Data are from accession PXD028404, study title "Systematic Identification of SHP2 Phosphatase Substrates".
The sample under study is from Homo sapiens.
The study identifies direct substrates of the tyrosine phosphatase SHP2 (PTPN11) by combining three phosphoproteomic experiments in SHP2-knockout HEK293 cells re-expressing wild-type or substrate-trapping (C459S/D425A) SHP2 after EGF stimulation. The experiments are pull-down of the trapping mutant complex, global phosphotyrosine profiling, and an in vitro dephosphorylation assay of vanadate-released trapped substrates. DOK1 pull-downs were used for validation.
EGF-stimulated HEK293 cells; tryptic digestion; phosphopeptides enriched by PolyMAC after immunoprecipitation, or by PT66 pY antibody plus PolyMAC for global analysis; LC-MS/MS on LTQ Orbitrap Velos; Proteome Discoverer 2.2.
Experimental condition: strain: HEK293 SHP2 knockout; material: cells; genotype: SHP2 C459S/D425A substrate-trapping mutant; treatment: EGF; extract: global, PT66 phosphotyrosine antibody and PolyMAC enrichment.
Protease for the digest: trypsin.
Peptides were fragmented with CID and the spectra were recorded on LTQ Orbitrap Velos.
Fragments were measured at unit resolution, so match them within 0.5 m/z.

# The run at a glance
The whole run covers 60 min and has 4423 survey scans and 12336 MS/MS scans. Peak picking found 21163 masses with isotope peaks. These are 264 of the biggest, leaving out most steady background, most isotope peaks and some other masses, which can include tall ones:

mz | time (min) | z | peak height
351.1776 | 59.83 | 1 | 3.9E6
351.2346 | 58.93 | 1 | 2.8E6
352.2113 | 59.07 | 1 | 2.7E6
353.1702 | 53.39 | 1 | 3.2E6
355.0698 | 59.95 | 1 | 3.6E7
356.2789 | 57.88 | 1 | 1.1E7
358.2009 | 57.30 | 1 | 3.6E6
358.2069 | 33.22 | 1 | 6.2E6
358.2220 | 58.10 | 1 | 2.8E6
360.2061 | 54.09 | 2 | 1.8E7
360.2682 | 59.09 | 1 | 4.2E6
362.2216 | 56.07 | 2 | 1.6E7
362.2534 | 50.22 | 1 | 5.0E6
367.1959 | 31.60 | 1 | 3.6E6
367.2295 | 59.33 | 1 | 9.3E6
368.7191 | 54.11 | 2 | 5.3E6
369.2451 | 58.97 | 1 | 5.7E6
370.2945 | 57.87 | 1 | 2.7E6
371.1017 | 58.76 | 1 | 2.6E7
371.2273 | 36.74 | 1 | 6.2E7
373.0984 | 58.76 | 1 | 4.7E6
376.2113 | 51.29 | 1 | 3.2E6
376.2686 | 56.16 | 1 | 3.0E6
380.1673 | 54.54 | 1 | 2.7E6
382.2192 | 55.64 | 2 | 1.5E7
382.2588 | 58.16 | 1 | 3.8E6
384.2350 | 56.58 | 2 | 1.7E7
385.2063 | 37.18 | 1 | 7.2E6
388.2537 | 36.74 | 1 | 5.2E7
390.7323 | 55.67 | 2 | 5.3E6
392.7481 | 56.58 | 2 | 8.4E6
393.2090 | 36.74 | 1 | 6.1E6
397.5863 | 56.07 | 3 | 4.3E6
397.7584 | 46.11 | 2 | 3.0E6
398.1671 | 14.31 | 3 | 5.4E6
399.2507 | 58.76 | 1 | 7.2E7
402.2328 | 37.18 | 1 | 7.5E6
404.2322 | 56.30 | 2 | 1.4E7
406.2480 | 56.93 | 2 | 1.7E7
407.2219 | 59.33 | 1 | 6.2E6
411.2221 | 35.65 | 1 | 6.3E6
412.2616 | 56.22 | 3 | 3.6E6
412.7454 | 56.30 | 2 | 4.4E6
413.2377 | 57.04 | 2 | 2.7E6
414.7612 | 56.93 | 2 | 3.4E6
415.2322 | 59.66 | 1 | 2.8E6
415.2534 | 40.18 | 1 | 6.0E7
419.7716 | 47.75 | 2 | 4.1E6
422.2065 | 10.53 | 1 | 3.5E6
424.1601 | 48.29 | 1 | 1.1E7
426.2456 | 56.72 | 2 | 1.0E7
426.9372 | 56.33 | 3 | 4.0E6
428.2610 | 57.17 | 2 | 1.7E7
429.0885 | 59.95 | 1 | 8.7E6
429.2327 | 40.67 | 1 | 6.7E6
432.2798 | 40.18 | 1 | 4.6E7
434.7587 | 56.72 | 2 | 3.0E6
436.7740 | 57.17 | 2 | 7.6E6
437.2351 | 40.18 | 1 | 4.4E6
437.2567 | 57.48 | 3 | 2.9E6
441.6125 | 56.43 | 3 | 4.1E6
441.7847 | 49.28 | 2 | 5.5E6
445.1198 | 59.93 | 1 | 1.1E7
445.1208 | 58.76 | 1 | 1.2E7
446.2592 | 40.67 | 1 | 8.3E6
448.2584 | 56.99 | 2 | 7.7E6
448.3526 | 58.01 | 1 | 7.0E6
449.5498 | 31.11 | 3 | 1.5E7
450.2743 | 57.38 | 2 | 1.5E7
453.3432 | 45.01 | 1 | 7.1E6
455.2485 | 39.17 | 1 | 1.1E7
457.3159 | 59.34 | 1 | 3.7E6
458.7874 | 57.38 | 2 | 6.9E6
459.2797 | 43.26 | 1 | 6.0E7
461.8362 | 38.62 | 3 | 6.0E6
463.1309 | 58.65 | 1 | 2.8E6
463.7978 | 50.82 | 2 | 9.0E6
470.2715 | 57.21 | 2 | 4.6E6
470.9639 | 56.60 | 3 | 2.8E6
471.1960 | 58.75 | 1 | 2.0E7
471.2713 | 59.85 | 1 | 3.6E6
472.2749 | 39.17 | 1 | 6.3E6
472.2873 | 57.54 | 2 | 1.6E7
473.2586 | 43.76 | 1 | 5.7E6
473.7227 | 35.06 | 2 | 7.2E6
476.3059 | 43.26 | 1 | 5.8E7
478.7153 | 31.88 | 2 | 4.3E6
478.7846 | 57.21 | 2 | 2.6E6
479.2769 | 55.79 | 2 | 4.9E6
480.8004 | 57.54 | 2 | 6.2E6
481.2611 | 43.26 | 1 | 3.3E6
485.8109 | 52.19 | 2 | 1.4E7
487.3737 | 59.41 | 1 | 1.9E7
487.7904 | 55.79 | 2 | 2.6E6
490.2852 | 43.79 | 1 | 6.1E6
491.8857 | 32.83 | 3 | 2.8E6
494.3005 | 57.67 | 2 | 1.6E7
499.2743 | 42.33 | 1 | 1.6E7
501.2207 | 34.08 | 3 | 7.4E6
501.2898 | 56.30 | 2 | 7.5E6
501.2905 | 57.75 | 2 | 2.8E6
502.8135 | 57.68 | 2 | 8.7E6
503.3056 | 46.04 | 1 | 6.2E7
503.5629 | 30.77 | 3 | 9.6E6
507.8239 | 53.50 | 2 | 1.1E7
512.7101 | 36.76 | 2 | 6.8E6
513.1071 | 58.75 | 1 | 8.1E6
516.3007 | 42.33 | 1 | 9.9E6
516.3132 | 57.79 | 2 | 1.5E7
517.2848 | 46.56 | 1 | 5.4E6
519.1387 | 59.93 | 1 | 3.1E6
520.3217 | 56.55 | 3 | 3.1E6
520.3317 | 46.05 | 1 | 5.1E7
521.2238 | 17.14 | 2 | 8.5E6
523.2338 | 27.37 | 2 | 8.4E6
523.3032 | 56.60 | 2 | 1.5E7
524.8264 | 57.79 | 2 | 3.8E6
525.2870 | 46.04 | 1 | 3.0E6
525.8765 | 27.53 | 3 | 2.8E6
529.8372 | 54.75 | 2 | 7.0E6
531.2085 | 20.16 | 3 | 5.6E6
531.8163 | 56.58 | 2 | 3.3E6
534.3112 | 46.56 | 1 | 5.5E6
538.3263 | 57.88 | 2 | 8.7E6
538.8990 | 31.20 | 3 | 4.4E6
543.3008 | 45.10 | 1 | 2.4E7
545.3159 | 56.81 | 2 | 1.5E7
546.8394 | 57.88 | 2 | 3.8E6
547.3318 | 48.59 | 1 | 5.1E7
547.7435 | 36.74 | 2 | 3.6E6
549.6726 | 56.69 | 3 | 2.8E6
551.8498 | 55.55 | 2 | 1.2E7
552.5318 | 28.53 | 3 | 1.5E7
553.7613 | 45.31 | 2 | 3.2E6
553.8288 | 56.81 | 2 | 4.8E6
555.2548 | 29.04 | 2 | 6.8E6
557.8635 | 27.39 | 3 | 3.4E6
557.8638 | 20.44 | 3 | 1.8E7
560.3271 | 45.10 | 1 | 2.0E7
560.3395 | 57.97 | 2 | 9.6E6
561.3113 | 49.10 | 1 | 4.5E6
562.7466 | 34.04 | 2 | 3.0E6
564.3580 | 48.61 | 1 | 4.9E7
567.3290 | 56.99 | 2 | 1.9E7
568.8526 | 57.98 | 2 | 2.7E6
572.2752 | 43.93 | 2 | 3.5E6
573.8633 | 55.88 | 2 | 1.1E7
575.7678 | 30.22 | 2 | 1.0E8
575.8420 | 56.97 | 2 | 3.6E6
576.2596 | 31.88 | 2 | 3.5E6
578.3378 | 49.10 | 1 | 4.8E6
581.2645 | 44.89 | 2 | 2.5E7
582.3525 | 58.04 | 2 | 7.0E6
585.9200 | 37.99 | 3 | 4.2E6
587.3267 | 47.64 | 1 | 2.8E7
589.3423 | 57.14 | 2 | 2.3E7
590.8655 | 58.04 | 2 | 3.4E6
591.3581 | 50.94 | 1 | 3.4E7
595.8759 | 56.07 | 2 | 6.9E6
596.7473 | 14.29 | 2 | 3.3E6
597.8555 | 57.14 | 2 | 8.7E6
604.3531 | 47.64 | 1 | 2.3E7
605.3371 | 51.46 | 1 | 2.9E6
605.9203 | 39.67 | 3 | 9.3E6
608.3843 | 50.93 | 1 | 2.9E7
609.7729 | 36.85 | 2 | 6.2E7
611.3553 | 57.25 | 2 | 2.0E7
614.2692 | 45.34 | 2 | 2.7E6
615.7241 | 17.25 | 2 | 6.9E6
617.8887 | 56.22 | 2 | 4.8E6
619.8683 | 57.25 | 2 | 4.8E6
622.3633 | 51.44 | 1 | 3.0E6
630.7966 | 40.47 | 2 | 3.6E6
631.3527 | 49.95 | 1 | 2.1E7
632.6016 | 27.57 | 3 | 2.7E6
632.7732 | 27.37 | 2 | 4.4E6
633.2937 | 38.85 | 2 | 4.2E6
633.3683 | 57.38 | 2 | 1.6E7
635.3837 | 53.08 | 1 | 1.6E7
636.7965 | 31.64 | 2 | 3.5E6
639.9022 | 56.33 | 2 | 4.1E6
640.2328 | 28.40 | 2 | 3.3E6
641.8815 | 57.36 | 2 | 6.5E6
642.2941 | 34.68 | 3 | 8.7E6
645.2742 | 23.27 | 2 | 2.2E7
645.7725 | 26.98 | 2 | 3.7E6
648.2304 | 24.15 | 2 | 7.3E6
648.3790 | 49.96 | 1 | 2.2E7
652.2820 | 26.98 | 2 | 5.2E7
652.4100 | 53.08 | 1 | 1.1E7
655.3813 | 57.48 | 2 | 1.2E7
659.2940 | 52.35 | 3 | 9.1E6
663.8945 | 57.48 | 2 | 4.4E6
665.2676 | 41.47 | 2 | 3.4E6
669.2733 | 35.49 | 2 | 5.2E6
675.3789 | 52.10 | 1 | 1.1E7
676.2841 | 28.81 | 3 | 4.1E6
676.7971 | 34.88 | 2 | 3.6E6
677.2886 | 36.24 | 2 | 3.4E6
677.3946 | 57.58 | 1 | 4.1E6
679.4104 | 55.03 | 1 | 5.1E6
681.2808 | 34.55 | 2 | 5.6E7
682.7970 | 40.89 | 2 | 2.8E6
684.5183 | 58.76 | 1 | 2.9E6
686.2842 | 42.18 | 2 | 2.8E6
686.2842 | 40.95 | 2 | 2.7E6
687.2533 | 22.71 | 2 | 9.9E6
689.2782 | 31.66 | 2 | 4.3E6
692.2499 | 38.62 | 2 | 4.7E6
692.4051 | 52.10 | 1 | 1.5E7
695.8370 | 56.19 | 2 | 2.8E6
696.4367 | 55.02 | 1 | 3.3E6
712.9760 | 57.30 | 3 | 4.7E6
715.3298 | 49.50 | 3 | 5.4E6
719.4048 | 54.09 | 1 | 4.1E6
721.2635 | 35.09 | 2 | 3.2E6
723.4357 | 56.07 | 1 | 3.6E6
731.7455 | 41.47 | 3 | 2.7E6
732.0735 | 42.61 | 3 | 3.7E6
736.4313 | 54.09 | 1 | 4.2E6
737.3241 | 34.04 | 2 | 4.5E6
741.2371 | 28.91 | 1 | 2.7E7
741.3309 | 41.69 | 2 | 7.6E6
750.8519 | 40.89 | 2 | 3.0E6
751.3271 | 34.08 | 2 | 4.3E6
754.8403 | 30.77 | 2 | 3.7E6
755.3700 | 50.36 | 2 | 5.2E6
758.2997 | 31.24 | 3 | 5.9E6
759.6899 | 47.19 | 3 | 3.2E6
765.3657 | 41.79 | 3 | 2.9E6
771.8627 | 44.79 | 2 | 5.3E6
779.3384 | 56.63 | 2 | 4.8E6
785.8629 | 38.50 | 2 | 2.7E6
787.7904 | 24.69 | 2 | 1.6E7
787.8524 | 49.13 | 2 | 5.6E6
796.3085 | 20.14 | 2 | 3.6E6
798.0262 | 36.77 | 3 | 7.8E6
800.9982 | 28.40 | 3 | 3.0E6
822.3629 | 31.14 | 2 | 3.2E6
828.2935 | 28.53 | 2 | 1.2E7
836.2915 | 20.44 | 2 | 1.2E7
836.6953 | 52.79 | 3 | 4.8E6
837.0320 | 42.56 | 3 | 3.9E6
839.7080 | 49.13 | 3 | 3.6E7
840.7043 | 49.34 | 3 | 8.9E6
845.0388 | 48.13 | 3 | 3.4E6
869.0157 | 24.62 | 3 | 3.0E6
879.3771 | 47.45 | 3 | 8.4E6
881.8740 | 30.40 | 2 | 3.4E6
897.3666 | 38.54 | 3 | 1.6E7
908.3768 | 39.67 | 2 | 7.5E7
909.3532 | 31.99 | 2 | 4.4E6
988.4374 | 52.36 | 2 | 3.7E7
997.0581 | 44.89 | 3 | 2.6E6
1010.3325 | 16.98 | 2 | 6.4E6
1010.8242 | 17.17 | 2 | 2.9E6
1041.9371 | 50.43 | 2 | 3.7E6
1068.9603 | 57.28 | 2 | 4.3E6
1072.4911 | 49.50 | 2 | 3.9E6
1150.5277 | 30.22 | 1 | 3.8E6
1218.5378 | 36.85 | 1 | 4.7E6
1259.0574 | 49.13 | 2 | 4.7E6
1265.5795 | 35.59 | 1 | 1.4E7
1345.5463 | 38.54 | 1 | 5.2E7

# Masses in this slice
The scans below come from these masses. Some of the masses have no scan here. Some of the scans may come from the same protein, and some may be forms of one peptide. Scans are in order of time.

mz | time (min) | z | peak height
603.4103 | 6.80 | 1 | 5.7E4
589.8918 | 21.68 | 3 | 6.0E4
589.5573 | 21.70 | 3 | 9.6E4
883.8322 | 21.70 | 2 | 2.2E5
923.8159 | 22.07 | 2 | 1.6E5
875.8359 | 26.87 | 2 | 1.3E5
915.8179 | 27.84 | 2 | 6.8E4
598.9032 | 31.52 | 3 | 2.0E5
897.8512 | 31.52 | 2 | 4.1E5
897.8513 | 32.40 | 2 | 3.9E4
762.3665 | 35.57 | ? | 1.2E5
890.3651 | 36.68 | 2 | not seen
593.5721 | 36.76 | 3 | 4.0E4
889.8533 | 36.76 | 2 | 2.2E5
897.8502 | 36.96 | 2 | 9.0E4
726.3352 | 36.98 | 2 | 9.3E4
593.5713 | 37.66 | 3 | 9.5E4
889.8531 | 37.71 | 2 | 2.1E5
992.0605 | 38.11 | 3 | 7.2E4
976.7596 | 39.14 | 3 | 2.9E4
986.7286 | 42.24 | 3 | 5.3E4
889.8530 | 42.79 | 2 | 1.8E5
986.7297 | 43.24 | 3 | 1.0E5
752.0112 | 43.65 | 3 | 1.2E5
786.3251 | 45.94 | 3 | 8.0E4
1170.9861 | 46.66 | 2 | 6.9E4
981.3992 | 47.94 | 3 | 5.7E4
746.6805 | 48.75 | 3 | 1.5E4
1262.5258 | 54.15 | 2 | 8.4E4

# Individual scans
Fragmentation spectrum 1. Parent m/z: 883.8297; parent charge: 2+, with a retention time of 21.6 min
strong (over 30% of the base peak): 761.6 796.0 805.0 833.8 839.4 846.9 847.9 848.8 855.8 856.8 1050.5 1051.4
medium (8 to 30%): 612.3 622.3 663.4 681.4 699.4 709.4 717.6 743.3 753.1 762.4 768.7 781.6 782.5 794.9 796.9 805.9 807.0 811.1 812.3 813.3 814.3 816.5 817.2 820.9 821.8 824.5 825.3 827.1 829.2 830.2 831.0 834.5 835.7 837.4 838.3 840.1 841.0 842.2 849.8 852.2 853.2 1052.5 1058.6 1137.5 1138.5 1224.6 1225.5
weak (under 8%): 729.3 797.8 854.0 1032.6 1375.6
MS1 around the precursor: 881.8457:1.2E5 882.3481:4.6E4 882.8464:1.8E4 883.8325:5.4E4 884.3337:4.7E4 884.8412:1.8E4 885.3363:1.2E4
Best hit: ASSPAESSPEDSGY(ph)M(ox)R (prob. 0.95)
Protein: Insulin receptor substrate 2 (IRS2, Q9Y4H2)
Peak assignments:
  612.3 b7-H2O
  622.3 y4
  699.4 b8-H2O
  709.4 y5
  717.6 b8
  761.6 y13^2
  805.0 y14^2
  824.5 y6
  825.3 y6 isotope
  1032.6 y8-H2O
  1050.5 y8
  1051.4 y8 isotope
  1058.6 b11
  1137.5 y9
  1138.5 y9 isotope
  1224.6 y10
  1225.5 y10 isotope

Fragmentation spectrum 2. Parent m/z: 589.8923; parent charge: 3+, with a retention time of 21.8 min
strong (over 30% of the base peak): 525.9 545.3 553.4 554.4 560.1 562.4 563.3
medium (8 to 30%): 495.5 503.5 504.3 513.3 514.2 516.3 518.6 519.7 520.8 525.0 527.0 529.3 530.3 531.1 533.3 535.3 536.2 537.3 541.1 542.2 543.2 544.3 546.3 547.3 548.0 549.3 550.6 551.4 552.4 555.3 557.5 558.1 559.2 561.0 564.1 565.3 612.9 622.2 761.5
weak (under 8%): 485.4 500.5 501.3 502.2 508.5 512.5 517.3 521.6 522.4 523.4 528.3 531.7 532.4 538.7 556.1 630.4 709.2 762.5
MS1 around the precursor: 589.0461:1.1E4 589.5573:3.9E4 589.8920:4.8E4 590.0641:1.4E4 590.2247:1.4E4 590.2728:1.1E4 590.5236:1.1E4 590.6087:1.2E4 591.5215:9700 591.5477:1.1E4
Best hit: unknown

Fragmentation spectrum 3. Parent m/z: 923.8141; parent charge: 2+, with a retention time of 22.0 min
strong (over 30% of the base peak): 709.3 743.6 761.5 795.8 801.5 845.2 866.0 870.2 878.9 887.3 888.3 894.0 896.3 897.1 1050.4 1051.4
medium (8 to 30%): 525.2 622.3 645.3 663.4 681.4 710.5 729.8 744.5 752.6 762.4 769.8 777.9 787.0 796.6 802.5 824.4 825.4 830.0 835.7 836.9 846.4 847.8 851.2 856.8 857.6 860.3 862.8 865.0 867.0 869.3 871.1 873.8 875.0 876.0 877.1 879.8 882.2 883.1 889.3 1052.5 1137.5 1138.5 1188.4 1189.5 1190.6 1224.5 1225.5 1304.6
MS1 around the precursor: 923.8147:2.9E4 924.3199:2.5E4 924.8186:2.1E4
Relative to scan 1, the neutral mass is about 79.97 Da heavier. The peaks in common include scan 1's y4, y5, y6, y8 and y9. Shifted by that mass, divided by the ion's charge: scan 1's y10 to 1304.6, y13^2 to 801.5, y14^2 to 845.2.
Best hit: ASSPAES(ph)SPEDSGY(ph)M(ox)R (prob. 0.50) / ASS(ph)PAESSPEDSGY(ph)M(ox)R (prob. 0.40)
Protein: Insulin receptor substrate 2 (IRS2, Q9Y4H2)
Peak assignments, taking the likeliest candidate:
  622.3 y4
  709.3 y5
  801.5 y13^2
  824.4 y6
  825.4 y6 isotope
  845.2 y14^2
  875.0 precursor-H3PO4^2
  888.3 y15^2
  1050.4 y8
  1051.4 y8 isotope
  1137.5 y9
  1304.6 y10

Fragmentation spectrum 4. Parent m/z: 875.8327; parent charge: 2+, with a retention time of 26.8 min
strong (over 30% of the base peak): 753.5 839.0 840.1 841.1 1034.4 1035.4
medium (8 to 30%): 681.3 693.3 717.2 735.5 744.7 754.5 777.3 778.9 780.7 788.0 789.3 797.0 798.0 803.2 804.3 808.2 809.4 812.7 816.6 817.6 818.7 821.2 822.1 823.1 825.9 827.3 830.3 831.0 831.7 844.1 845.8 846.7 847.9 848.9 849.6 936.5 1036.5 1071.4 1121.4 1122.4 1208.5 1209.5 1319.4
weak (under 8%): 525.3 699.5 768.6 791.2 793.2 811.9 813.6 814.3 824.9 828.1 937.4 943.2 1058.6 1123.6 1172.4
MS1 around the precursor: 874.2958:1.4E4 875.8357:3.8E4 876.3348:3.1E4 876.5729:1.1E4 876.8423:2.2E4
Relative to scan 1, the neutral mass is about 15.99 Da lighter. Shared peaks include scan 1's b8 and b11. Moved by the same mass: scan 1's y5 to 693.3, y6 to 808.2, y8 to 1034.4, y9 to 1121.4, y10 to 1208.5.
Best hit: ASSPAESSPEDSGY(ph)MR (prob. 0.75) / ASSPAESSPEDS(ph)GYMR (prob. 0.20)
Protein: Insulin receptor substrate 2 (IRS2, Q9Y4H2)
Peak assignments, taking the likeliest candidate:
  525.3 b6-H2O
  693.3 y5
  699.5 b8-H2O
  717.2 b8
  753.5 y13^2
  791.2 y6-NH3
  797.0 y14^2
  808.2 y6
  814.3 b9
  840.1 y15^2
  943.2 b10
  1034.4 y8
  1035.4 y8 isotope
  1058.6 b11
  1121.4 y9
  1122.4 y9 isotope
  1208.5 y10
  1209.5 y10 isotope

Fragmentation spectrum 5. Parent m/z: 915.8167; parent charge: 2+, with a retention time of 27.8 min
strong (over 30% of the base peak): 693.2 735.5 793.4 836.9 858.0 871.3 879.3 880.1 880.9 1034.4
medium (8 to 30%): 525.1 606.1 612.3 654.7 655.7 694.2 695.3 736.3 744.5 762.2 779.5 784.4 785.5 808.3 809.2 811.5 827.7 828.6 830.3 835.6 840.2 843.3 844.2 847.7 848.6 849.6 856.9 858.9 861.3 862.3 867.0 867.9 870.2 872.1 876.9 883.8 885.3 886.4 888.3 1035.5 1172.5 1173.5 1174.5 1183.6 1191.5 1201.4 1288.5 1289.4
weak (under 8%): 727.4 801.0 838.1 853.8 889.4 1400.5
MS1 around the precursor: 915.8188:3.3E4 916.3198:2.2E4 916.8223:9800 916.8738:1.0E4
Relative to scan 1, the neutral mass is about 63.97 Da heavier. Shifted by that mass, divided by the ion's charge: that scan's y9 to 1201.4, y10 to 1288.5, y13^2 to 793.4, y14^2 to 836.9.
Best hit: ASSPAESS(ph)PEDSGY(ph)MR (prob. 0.90)
Protein: Insulin receptor substrate 2 (IRS2, Q9Y4H2)
Peak assignments:
  525.1 b6-H2O
  606.1 y4
  612.3 b7-H2O
  693.2 y5
  694.2 y5 isotope
  793.4 y13^2
  808.3 y6
  809.2 y6 isotope
  836.9 y14^2
  867.0 precursor-H3PO4^2
  1034.4 y8
  1035.5 y8 isotope
  1201.4 y9
  1288.5 y10
  1289.4 y10 isotope
  1400.5 y11-NH3

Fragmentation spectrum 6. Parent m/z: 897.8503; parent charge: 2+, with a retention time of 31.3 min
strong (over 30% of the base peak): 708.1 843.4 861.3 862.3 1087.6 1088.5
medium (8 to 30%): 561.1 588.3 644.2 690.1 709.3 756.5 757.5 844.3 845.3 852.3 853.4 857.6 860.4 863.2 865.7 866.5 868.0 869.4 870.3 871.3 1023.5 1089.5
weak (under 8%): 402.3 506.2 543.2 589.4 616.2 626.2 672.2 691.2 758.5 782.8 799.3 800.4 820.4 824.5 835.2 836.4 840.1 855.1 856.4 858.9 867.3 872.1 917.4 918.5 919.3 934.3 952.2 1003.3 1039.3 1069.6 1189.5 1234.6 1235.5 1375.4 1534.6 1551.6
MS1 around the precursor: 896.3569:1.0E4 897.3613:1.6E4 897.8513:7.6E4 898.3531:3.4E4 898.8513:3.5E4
Best hit: SDDY(ph)M(ox)PM(ox)SPASVSAPK (prob. 0.90)
Protein: Insulin receptor substrate 2 (IRS2, Q9Y4H2)
Peak assignments:
  402.3 y4
  543.2 b4-H2O
  561.1 b4
  588.3 y6
  589.4 y6 isotope
  690.1 b5-H2O
  691.2 b5-H2O isotope
  708.1 b5
  709.3 b5 isotope
  756.5 y8
  757.5 y8 isotope
  843.4 y9
  844.3 y9 isotope
  934.3 b7-H2O
  952.2 b7
  1039.3 b8
  1069.6 y11-H2O
  1087.6 y11
  1088.5 y11 isotope
  1234.6 y12
  1375.4 b12-H2O
  1551.6 b14

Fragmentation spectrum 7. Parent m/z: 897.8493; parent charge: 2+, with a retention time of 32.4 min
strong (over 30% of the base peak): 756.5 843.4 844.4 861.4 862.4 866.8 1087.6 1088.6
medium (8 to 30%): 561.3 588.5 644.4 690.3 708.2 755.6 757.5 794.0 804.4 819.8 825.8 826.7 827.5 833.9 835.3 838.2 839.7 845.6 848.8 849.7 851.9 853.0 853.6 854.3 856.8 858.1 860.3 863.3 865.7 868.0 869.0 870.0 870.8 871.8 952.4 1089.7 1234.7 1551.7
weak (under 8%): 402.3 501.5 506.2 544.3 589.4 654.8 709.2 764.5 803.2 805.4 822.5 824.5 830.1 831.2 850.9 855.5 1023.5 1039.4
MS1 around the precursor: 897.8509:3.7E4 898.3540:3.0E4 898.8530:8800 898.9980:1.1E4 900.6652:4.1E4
Same precursor as scan 6. Shared peaks include scan 6's b8, b14, y4, y6, y8, y9, y11 and y12.
Best hit: SDDY(ph)M(ox)PM(ox)SPASVSAPK (prob. 0.95)
Protein: Insulin receptor substrate 2 (IRS2, Q9Y4H2)
Peak assignments:
  402.3 y4
  501.5 y5
  561.3 b4
  588.5 y6
  589.4 y6 isotope
  690.3 b5-H2O
  708.2 b5
  709.2 b5 isotope
  756.5 y8
  757.5 y8 isotope
  843.4 y9
  952.4 b7
  1039.4 b8
  1087.6 y11
  1088.6 y11 isotope
  1234.7 y12
  1551.7 b14

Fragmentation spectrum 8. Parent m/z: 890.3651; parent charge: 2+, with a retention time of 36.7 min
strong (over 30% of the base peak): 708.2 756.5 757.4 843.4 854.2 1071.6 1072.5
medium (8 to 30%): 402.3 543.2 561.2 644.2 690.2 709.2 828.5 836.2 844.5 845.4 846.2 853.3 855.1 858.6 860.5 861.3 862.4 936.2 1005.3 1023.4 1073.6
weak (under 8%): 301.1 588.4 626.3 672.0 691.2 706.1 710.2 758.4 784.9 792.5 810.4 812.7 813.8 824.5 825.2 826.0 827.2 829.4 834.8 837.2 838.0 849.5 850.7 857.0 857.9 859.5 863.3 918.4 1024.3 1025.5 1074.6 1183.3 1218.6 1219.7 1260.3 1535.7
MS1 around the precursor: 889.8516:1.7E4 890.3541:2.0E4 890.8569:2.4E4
Best hit: SDDY(ph)M(ox)PMSPASVSAPK picked at isotope +1 (prob. 0.90)
Protein: Insulin receptor substrate 2 (IRS2, Q9Y4H2)
Peak assignments:
  402.3 y4
  543.2 b4-H2O
  561.2 b4
  588.4 y6
  690.2 b5-H2O
  691.2 b5-H2O isotope
  708.2 b5
  709.2 b5 isotope
  756.5 y8
  757.4 y8 isotope
  843.4 y9
  844.5 y9 isotope
  918.4 b7-H2O
  936.2 b7
  1005.3 b8-H2O
  1023.4 b8
  1024.3 b8 isotope
  1071.6 y11
  1072.5 y11 isotope
  1218.6 y12
  1219.7 y12 isotope
  1260.3 b11-H2O
  1535.7 b14

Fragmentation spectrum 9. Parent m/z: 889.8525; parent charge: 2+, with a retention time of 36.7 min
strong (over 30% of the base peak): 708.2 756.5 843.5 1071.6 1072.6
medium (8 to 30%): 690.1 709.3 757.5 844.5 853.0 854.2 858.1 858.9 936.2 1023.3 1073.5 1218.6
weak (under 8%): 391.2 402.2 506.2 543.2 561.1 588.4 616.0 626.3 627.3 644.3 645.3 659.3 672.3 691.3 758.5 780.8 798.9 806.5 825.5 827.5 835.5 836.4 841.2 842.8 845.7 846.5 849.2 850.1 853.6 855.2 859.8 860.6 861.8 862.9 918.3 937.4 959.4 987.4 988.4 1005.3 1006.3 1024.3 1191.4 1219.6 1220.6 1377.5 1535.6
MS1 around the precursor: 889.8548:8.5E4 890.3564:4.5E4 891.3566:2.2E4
Against scan 7, this peptide measures about 15.99 Da lighter. Shared peaks include scan 7's b4, b5, y4, y6, y8 and y9. Moved by the same mass: scan 7's b7 to 936.2, b8 to 1023.3, b14 to 1535.6, y11 to 1071.6, y12 to 1218.6.
Best hit: SDDY(ph)M(ox)PMSPASVSAPK (prob. 0.99)
Protein: Insulin receptor substrate 2 (IRS2, Q9Y4H2)
Peak assignments:
  402.2 y4
  543.2 b4-H2O
  561.1 b4
  588.4 y6
  659.3 y7
  690.1 b5-H2O
  691.3 b5-H2O isotope
  708.2 b5
  709.3 b5 isotope
  756.5 y8
  757.5 y8 isotope
  825.5 y9-H2O
  843.5 y9
  844.5 y9 isotope
  918.3 b7-H2O
  936.2 b7
  937.4 b7 isotope
  1005.3 b8-H2O
  1006.3 b8-H2O isotope
  1023.3 b8
  1024.3 b8 isotope
  1071.6 y11
  1072.6 y11 isotope
  1191.4 b10
  1218.6 y12
  1219.6 y12 isotope
  1377.5 b12
  1535.6 b14

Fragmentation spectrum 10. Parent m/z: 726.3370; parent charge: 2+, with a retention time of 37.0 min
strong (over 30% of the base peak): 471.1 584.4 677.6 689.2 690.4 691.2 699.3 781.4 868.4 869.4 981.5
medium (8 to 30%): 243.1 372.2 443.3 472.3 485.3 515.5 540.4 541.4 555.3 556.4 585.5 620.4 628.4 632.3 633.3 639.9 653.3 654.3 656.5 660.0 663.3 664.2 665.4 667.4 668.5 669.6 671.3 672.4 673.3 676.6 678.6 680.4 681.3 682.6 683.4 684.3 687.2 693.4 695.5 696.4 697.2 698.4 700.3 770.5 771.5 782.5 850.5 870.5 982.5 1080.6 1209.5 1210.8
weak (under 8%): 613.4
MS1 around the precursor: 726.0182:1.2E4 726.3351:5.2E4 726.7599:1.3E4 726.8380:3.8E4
Best hit: IEEVLSPEGS(ph)PSK (prob. 0.90) / IEEVLSPEGSPS(ph)K (prob. 0.10)
Protein: Gamma-adducin (ADD3, Q9UEY8)
Peak assignments, taking the likeliest candidate:
  243.1 b2
  372.2 b3
  443.3 a4
  471.1 b4
  472.3 b4 isotope
  555.3 y5
  556.4 a5
  584.4 b5
  585.5 b5 isotope
  653.3 b6-H2O
  654.3 b6-H2O isotope
  671.3 b6
  672.4 b6 isotope
  677.6 precursor-H3PO4^2
  770.5 y8-H3PO4
  781.4 y7
  782.5 y7 isotope
  868.4 y8
  869.4 y8 isotope
  981.5 y9
  1080.6 y10
  1209.5 y11

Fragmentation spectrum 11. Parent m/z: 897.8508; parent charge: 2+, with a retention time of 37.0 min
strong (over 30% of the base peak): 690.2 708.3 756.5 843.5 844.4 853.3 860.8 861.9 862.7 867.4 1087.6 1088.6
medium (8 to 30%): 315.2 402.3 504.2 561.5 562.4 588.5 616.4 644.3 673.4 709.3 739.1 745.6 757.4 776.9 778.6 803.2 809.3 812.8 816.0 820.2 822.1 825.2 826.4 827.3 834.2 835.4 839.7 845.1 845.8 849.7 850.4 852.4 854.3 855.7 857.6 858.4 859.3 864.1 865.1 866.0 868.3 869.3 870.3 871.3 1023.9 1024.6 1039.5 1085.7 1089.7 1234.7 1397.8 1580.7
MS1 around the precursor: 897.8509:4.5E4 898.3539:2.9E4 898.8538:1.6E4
Same precursor as scan 6, but 6 min later. Shared peaks include that scan's b5, b8, y4, y6, y8, y9, y11 and y12.
Best hit: SDDY(ph)M(ox)PM(ox)SPASVSAPK (prob. 0.95)
Protein: Insulin receptor substrate 2 (IRS2, Q9Y4H2)
Peak assignments:
  315.2 y3
  402.3 y4
  588.5 y6
  690.2 b5-H2O
  708.3 b5
  709.3 b5 isotope
  756.5 y8
  757.4 y8 isotope
  843.5 y9
  1039.5 b8
  1087.6 y11
  1088.6 y11 isotope
  1234.7 y12

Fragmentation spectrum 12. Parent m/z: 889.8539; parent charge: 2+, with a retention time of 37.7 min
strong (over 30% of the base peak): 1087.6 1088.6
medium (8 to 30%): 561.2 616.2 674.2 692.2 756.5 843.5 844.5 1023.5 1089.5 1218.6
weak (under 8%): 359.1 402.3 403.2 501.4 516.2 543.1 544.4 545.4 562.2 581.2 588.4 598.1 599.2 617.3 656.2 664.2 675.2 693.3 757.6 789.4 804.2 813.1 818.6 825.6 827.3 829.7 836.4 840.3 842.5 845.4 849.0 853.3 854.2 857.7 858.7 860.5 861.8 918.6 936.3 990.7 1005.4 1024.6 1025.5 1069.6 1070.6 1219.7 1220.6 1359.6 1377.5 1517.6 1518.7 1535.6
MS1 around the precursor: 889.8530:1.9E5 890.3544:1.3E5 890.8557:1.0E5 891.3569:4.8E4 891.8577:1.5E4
The same precursor as scan 9. A modification may sit on another residue here, which would move the fragments between the two sites. Shared peaks include scan 9's b8, b12, b14, y4, y6, y8, y9 and y12.
Best hit: SDDY(ph)MPM(ox)SPASVSAPK (prob. 0.99)
Protein: Insulin receptor substrate 2 (IRS2, Q9Y4H2)
Peak assignments:
  402.3 y4
  501.4 y5
  543.1 b4-H2O
  544.4 y11^2
  561.2 b4
  562.2 b4 isotope
  588.4 y6
  674.2 b5-H2O
  692.2 b5
  693.3 b5 isotope
  756.5 y8
  757.6 y8 isotope
  789.4 b6
  843.5 y9
  844.5 y9 isotope
  936.3 b7
  990.7 y10
  1005.4 b8-H2O
  1023.5 b8
  1024.6 b8 isotope
  1069.6 y11-H2O
  1087.6 y11
  1088.6 y11 isotope
  1218.6 y12
  1219.7 y12 isotope
  1359.6 b12-H2O
  1377.5 b12
  1517.6 b14-H2O
  1518.7 b14-H2O isotope
  1535.6 b14

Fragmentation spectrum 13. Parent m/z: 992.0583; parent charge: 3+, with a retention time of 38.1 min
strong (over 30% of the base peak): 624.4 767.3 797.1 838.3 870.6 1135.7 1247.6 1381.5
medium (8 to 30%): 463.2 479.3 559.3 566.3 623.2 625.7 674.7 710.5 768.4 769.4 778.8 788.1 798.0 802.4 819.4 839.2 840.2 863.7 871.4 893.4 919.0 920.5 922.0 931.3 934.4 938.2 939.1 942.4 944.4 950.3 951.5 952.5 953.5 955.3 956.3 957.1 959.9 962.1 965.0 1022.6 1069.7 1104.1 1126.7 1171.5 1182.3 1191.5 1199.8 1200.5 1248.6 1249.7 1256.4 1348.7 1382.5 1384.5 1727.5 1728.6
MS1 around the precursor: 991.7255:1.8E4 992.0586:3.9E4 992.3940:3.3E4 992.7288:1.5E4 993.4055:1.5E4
Best hit: SSSSNLGADDGY[+79.9663]M[+15.9949]PM[+15.9949]TPGAALAGSGSGSC[+58.0055]R (prob. 0.90)
Protein: Insulin receptor substrate 2 (IRS2, Q9Y4H2)
Peak assignments:
  463.2 b5
  559.3 b6-NH3
  624.4 y6
  768.4 y8
  769.4 y8 isotope
  797.1 y17^2
  802.4 b9-NH3
  819.4 b9
  863.7 b16^2
  870.6 y18^2
  934.4 b10
  1104.1 b22^2
  1135.7 y22^2
  1171.5 y23^2
  1247.6 y25-H2O^2 or b26^2
  1248.6 y14
  1249.7 y14 isotope
  1256.4 y25^2
  1381.5 b13
  1382.5 b13 isotope

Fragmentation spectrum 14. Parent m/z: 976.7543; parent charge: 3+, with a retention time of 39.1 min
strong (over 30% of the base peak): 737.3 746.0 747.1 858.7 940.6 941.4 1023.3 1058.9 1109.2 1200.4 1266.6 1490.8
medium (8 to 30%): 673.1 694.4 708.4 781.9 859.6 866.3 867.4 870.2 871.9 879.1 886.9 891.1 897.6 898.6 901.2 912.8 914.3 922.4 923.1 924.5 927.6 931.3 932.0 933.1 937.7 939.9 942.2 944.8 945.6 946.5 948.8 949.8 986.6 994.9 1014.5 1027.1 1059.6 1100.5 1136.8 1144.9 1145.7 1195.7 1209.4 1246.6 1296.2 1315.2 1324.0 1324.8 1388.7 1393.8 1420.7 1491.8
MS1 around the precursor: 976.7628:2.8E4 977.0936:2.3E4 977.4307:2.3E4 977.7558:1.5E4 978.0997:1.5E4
Best hit: GPGAGGDEATAGGGSAPQPPRLEY(ph)YESEK (prob. 0.50) / GPGAGGDEATAGGGSAPQPPRLEYY(ph)ESEK (prob. 0.45)
Protein: Insulin receptor substrate 2 (IRS2, Q9Y4H2)
Peak assignments, taking the likeliest candidate:
  746.0 y11^2
  858.7 y13^2
  866.3 b11-H2O
  937.7 y15^2
  941.4 b12
  942.2 b12 isotope
  1023.3 y18^2
  1058.9 y19^2
  1109.2 y20^2
  1144.9 y21^2
  1209.4 y22^2
  1266.6 y23^2
  1393.8 y10
  1490.8 y11
  1491.8 y11 isotope

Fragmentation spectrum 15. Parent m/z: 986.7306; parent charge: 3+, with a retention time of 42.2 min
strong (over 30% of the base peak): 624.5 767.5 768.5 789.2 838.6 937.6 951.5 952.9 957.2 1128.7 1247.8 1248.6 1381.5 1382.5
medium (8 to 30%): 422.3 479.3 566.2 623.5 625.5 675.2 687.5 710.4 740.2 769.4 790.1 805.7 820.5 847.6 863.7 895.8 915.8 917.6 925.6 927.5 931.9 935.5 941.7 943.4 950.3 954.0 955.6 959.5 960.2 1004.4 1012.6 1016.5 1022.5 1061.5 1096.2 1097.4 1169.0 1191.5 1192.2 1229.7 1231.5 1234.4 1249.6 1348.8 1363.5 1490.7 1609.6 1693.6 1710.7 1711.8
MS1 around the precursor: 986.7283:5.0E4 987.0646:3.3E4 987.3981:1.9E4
Compared with scan 13, this peptide measures about 15.98 Da lighter. Recurring here: that scan's b13 and y6. Moved by the same mass, divided by the ion's charge: that scan's b22^2 to 1096.2, y17^2 to 789.2.
Best hit: SSSSNLGADDGY[+79.9663]M[+15.9949]PMTPGAALAGSGSGSC[+58.0055]R (prob. 0.75) / SSSS[+79.9663]NLGADDGYM[+15.9949]PMTPGAALAGSGSGSC[+58.0055]R (prob. 0.05)
Protein: Insulin receptor substrate 2 (IRS2, Q9Y4H2), if the peptide is right
Peak assignments, taking the likeliest candidate:
  624.5 y6
  625.5 y6 isotope
  687.5 b8-NH3
  789.2 y17^2
  805.7 b15^2
  935.5 y10-NH3
  952.9 y10
  954.0 y10 isotope
  959.5 b19-H2O^2
  1096.2 b22^2
  1192.2 y24^2
  1234.4 b12
  1363.5 b13-H2O
  1381.5 b13
  1382.5 b13 isotope
  1609.6 b15
  1710.7 b16
  1711.8 b16 isotope

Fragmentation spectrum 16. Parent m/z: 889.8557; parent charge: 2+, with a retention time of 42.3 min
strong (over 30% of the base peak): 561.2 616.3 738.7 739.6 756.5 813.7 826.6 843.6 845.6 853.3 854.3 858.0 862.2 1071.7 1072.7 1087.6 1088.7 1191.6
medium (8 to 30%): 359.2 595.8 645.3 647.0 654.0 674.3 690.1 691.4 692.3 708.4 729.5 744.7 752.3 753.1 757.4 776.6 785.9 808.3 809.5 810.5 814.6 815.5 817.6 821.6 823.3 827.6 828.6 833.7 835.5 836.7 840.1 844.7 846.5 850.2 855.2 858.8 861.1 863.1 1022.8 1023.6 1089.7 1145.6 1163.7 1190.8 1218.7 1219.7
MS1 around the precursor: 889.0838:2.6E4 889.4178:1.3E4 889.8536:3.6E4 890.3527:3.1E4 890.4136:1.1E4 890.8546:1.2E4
Same precursor as scan 12, but 5 min later. The peaks in common include scan 12's b4, b5, y8, y9, y11 and y12.
Best hit: SDDY(ph)MPM(ox)SPASVSAPK (prob. 0.50) / SDDY(ph)M(ox)PMSPASVSAPK (prob. 0.30) / S(ph)DDYMPM(ox)SPASVSAPK (prob. 0.05)
Protein: Insulin receptor substrate 2 (IRS2, Q9Y4H2)
Peak assignments, taking the likeliest candidate:
  561.2 b4
  674.3 b5-H2O
  692.3 b5
  756.5 y8
  757.4 y8 isotope
  843.6 y9
  844.7 y9 isotope
  1087.6 y11
  1088.7 y11 isotope
  1218.7 y12
  1219.7 y12 isotope

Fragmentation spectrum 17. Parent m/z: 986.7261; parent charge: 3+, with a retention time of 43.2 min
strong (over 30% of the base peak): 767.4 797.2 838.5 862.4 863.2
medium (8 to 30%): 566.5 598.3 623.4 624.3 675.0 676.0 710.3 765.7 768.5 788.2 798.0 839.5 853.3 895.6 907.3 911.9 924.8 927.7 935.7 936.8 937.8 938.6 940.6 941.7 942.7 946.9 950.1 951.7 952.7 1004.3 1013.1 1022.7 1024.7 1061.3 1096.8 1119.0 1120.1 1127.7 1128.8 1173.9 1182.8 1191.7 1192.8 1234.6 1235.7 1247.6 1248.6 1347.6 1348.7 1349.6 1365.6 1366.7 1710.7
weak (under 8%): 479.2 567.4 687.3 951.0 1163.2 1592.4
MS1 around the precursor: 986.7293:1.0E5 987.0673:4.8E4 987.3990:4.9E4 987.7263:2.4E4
Best hit: SSSSNLGADDGY[+79.9663]MPM[+15.9949]TPGAALAGSGSGSC[+58.0055]R (prob. 0.85)
Protein: Insulin receptor substrate 2 (IRS2, Q9Y4H2)
Peak assignments:
  687.3 b8-NH3
  839.5 y9
  862.4 y18^2
  895.6 b17-H2O^2
  1013.1 y20^2
  1234.6 b12
  1235.7 b12 isotope
  1347.6 b13-H2O
  1365.6 b13
  1366.7 b13 isotope
  1710.7 b16

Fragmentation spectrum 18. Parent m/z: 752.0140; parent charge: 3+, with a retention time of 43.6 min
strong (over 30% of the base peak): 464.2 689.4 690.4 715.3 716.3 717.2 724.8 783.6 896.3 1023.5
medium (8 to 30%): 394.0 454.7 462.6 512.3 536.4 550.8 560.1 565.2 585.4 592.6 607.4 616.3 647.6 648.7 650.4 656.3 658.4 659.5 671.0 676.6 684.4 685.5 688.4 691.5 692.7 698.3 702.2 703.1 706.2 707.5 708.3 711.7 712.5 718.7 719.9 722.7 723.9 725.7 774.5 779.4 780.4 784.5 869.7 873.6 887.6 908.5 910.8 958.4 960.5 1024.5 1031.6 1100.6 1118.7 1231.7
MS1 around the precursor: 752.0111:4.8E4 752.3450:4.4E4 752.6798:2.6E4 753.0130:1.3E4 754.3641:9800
Best hit: (pyro)-QRPVPQPSSASLDEY(ph)TLM(ox)R (prob. 0.99)
Protein: Insulin receptor substrate 2 (IRS2, Q9Y4H2)
Peak assignments:
  394.0 b7^2
  464.2 b4
  536.4 y4
  560.1 b11^2
  616.3 b12^2
  689.4 b6
  690.4 b6 isotope
  715.3 y18^3
  779.4 y5
  780.4 y5 isotope
  783.6 y13^2
  873.6 b8
  896.3 y15^2
  908.5 y6
  910.8 b16^2
  960.5 b9
  1023.5 y7
  1024.5 y7 isotope
  1031.6 b10
  1118.7 b11
  1231.7 b12

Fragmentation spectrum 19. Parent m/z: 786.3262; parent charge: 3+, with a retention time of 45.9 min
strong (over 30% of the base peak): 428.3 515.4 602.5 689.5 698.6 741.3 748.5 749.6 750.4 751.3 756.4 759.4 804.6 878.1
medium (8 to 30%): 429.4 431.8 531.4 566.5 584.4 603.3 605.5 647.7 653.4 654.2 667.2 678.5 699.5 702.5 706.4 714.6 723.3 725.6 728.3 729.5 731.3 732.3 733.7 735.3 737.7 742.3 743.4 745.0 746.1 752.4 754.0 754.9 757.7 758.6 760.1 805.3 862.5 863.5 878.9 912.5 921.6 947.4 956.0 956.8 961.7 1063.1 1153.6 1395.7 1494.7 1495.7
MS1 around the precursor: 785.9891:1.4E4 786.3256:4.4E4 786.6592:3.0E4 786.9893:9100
Best hit: APYTC[+58.0055]GGDSDQY[+79.9663]VLM[+15.9949]SSPVGR (prob. 0.70) / APY[+79.9663]TC[+58.0055]GGDSDQYVLM[+15.9949]SSPVGR (prob. 0.10) / APYT[+79.9663]C[+58.0055]GGDSDQYVLM[+15.9949]SSPVGR (prob. 0.05)
Protein: Insulin receptor substrate 2 (IRS2, Q9Y4H2)
Peak assignments, taking the likeliest candidate:
  428.3 y4
  431.8 y8^2
  515.4 y5
  584.4 y6-H2O
  602.5 y6
  603.3 y6 isotope
  698.6 b12^2
  748.5 b13^2
  749.6 y7
  862.5 y8
  961.7 y9
  1153.6 b11

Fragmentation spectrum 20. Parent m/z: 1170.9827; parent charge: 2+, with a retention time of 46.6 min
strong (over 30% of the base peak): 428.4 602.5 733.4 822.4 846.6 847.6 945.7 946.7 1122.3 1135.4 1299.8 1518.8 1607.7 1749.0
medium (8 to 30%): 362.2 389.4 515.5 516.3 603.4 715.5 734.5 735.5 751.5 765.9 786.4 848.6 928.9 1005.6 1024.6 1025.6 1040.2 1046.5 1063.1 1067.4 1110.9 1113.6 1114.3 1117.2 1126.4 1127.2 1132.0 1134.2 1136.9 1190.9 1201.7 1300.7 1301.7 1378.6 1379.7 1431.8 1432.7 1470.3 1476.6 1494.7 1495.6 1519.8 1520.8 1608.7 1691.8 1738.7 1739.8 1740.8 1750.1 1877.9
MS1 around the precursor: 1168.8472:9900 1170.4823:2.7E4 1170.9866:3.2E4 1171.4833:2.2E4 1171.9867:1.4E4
Best hit: APYTC[+58.0055]GGDSDQY[+79.9663]VLMSSPVGR (prob. 0.85)
Protein: Insulin receptor substrate 2 (IRS2, Q9Y4H2)
Peak assignments:
  428.4 y4
  515.5 y5
  602.5 y6
  715.5 y7-H2O
  733.4 y7
  734.5 y7 isotope
  846.6 y8
  847.6 y8 isotope
  945.7 y9
  946.7 y9 isotope
  1005.6 y18^2
  1378.6 b12-H2O
  1379.7 b12-H2O isotope
  1431.8 y12
  1432.7 y12 isotope
  1518.8 y13
  1519.8 y13 isotope

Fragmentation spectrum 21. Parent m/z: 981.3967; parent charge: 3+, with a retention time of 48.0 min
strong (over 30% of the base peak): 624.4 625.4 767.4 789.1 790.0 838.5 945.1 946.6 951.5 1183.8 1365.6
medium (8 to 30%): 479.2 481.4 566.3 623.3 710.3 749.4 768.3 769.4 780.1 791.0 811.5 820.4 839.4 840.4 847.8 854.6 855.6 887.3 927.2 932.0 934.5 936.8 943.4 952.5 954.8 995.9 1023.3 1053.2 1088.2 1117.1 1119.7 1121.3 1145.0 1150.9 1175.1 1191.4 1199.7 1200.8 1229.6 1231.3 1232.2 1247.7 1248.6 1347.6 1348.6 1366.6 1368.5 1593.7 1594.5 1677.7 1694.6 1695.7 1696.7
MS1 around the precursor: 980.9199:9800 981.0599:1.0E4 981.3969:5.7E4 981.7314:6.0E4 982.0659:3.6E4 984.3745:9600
Compared with scan 17, the neutral mass is about 15.99 Da lighter. Shared peaks include that scan's b13 and y9. Moved by the same mass: scan 17's b16 to 1694.6.
Best hit: SSSSNLGADDGY[+79.9663]MPMTPGAALAGSGSGSC[+58.0055]R (prob. 0.70)
Protein: Insulin receptor substrate 2 (IRS2, Q9Y4H2), if the peptide is right
Peak assignments:
  624.4 y6
  625.4 y6 isotope
  768.3 y8
  769.4 y8 isotope
  789.1 y17^2
  839.4 y9
  847.8 b16^2
  887.3 b17-H2O^2
  934.5 b10
  951.5 b19-H2O^2
  952.5 y10
  995.9 b20^2 or y20-H2O^2
  1088.2 b22^2
  1175.1 y24-H2O^2
  1183.8 y24^2
  1248.6 y14
  1347.6 b13-H2O
  1348.6 b13-H2O isotope
  1365.6 b13
  1366.6 b13 isotope
  1593.7 b15
  1594.5 b15 isotope
  1694.6 b16
  1695.7 b16 isotope

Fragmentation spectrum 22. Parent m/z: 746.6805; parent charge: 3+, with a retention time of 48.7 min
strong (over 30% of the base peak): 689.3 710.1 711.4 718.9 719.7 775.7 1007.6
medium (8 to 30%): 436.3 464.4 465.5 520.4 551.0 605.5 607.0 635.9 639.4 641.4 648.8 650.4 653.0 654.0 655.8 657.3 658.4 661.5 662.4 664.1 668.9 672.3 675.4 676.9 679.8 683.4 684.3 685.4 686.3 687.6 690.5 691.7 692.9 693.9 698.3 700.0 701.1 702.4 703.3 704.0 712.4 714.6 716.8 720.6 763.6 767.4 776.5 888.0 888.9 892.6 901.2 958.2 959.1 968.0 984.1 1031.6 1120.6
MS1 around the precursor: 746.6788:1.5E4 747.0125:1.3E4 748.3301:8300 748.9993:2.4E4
Relative to scan 18, the neutral mass is about 16.00 Da lighter. Shared peaks include scan 18's b4, b6 and b10. Shifted by that mass, divided by the ion's charge: scan 18's y4 to 520.4, y5 to 763.6, y6 to 892.6, y7 to 1007.6, y13^2 to 775.7.
Best hit: (pyro)-QRPVPQPSSASLDEY(ph)TLMR (prob. 0.98)
Protein: Insulin receptor substrate 2 (IRS2, Q9Y4H2)
Peak assignments:
  464.4 b4
  520.4 y4
  683.4 y11^2
  689.3 b6
  690.5 b6 isotope
  710.1 y18^3
  763.6 y5
  775.7 y13^2
  888.0 y15^2
  892.6 y6
  1007.6 y7
  1031.6 b10
  1120.6 y8

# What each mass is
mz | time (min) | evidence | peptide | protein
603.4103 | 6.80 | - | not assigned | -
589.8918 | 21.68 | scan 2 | not assigned | -
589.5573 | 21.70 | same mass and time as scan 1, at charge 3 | ASSPAESSPEDSGY(ph)M(ox)R | IRS2
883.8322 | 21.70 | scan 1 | ASSPAESSPEDSGY(ph)M(ox)R | IRS2
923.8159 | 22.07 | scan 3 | ASSPAES(ph)SPEDSGY(ph)M(ox)R (site uncertain) | IRS2
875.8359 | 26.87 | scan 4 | ASSPAESSPEDSGY(ph)MR (site uncertain) | IRS2
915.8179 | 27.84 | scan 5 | ASSPAESS(ph)PEDSGY(ph)MR | IRS2
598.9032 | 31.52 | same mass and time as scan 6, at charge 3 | SDDY(ph)M(ox)PM(ox)SPASVSAPK | IRS2
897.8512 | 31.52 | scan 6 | SDDY(ph)M(ox)PM(ox)SPASVSAPK | IRS2
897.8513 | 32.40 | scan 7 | SDDY(ph)M(ox)PM(ox)SPASVSAPK | IRS2
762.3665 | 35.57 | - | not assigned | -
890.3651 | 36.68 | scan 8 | SDDY(ph)M(ox)PMSPASVSAPK picked at isotope +1 | IRS2
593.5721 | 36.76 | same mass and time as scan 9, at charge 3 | SDDY(ph)M(ox)PMSPASVSAPK | IRS2
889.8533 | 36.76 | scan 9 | SDDY(ph)M(ox)PMSPASVSAPK | IRS2
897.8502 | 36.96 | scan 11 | SDDY(ph)M(ox)PM(ox)SPASVSAPK | IRS2
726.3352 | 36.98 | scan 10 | IEEVLSPEGS(ph)PSK (site uncertain) | ADD3
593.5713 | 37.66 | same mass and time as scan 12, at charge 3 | SDDY(ph)MPM(ox)SPASVSAPK | IRS2
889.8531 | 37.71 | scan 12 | SDDY(ph)MPM(ox)SPASVSAPK | IRS2
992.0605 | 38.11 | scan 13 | SSSSNLGADDGY[+79.9663]M[+15.9949]PM[+15.9949]TPGAALAGSGSGSC[+58.0055]R | IRS2
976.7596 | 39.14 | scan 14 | GPGAGGDEATAGGGSAPQPPRLEY(ph)YESEK (site uncertain) | IRS2
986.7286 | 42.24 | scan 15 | SSSSNLGADDGY[+79.9663]M[+15.9949]PMTPGAALAGSGSGSC[+58.0055]R (uncertain) | IRS2, if the peptide is right
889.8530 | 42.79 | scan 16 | SDDY(ph)MPM(ox)SPASVSAPK (site uncertain) | IRS2
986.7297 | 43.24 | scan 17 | SSSSNLGADDGY[+79.9663]MPM[+15.9949]TPGAALAGSGSGSC[+58.0055]R | IRS2
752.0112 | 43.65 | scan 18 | (pyro)-QRPVPQPSSASLDEY(ph)TLM(ox)R | IRS2
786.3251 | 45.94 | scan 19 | APYTC[+58.0055]GGDSDQY[+79.9663]VLM[+15.9949]SSPVGR (site uncertain) | IRS2
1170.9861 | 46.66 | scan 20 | APYTC[+58.0055]GGDSDQY[+79.9663]VLMSSPVGR | IRS2
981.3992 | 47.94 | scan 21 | SSSSNLGADDGY[+79.9663]MPMTPGAALAGSGSGSC[+58.0055]R (uncertain) | IRS2, if the peptide is right
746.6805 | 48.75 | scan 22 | (pyro)-QRPVPQPSSASLDEY(ph)TLMR | IRS2
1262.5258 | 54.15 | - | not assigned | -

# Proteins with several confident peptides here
- Scans 1, 3, 4, 5, 6, 7, 8, 9, 11, 12, 13, 14, 16, 17, 18, 19, 20 and 22: 6 peptides of Insulin receptor substrate 2 (IRS2, Q9Y4H2). These scans cover residues 52-80, 584-602, 642-687, 729-744 and 812-832 of its 1338 residues. Scans 15 and 21 may belong here too.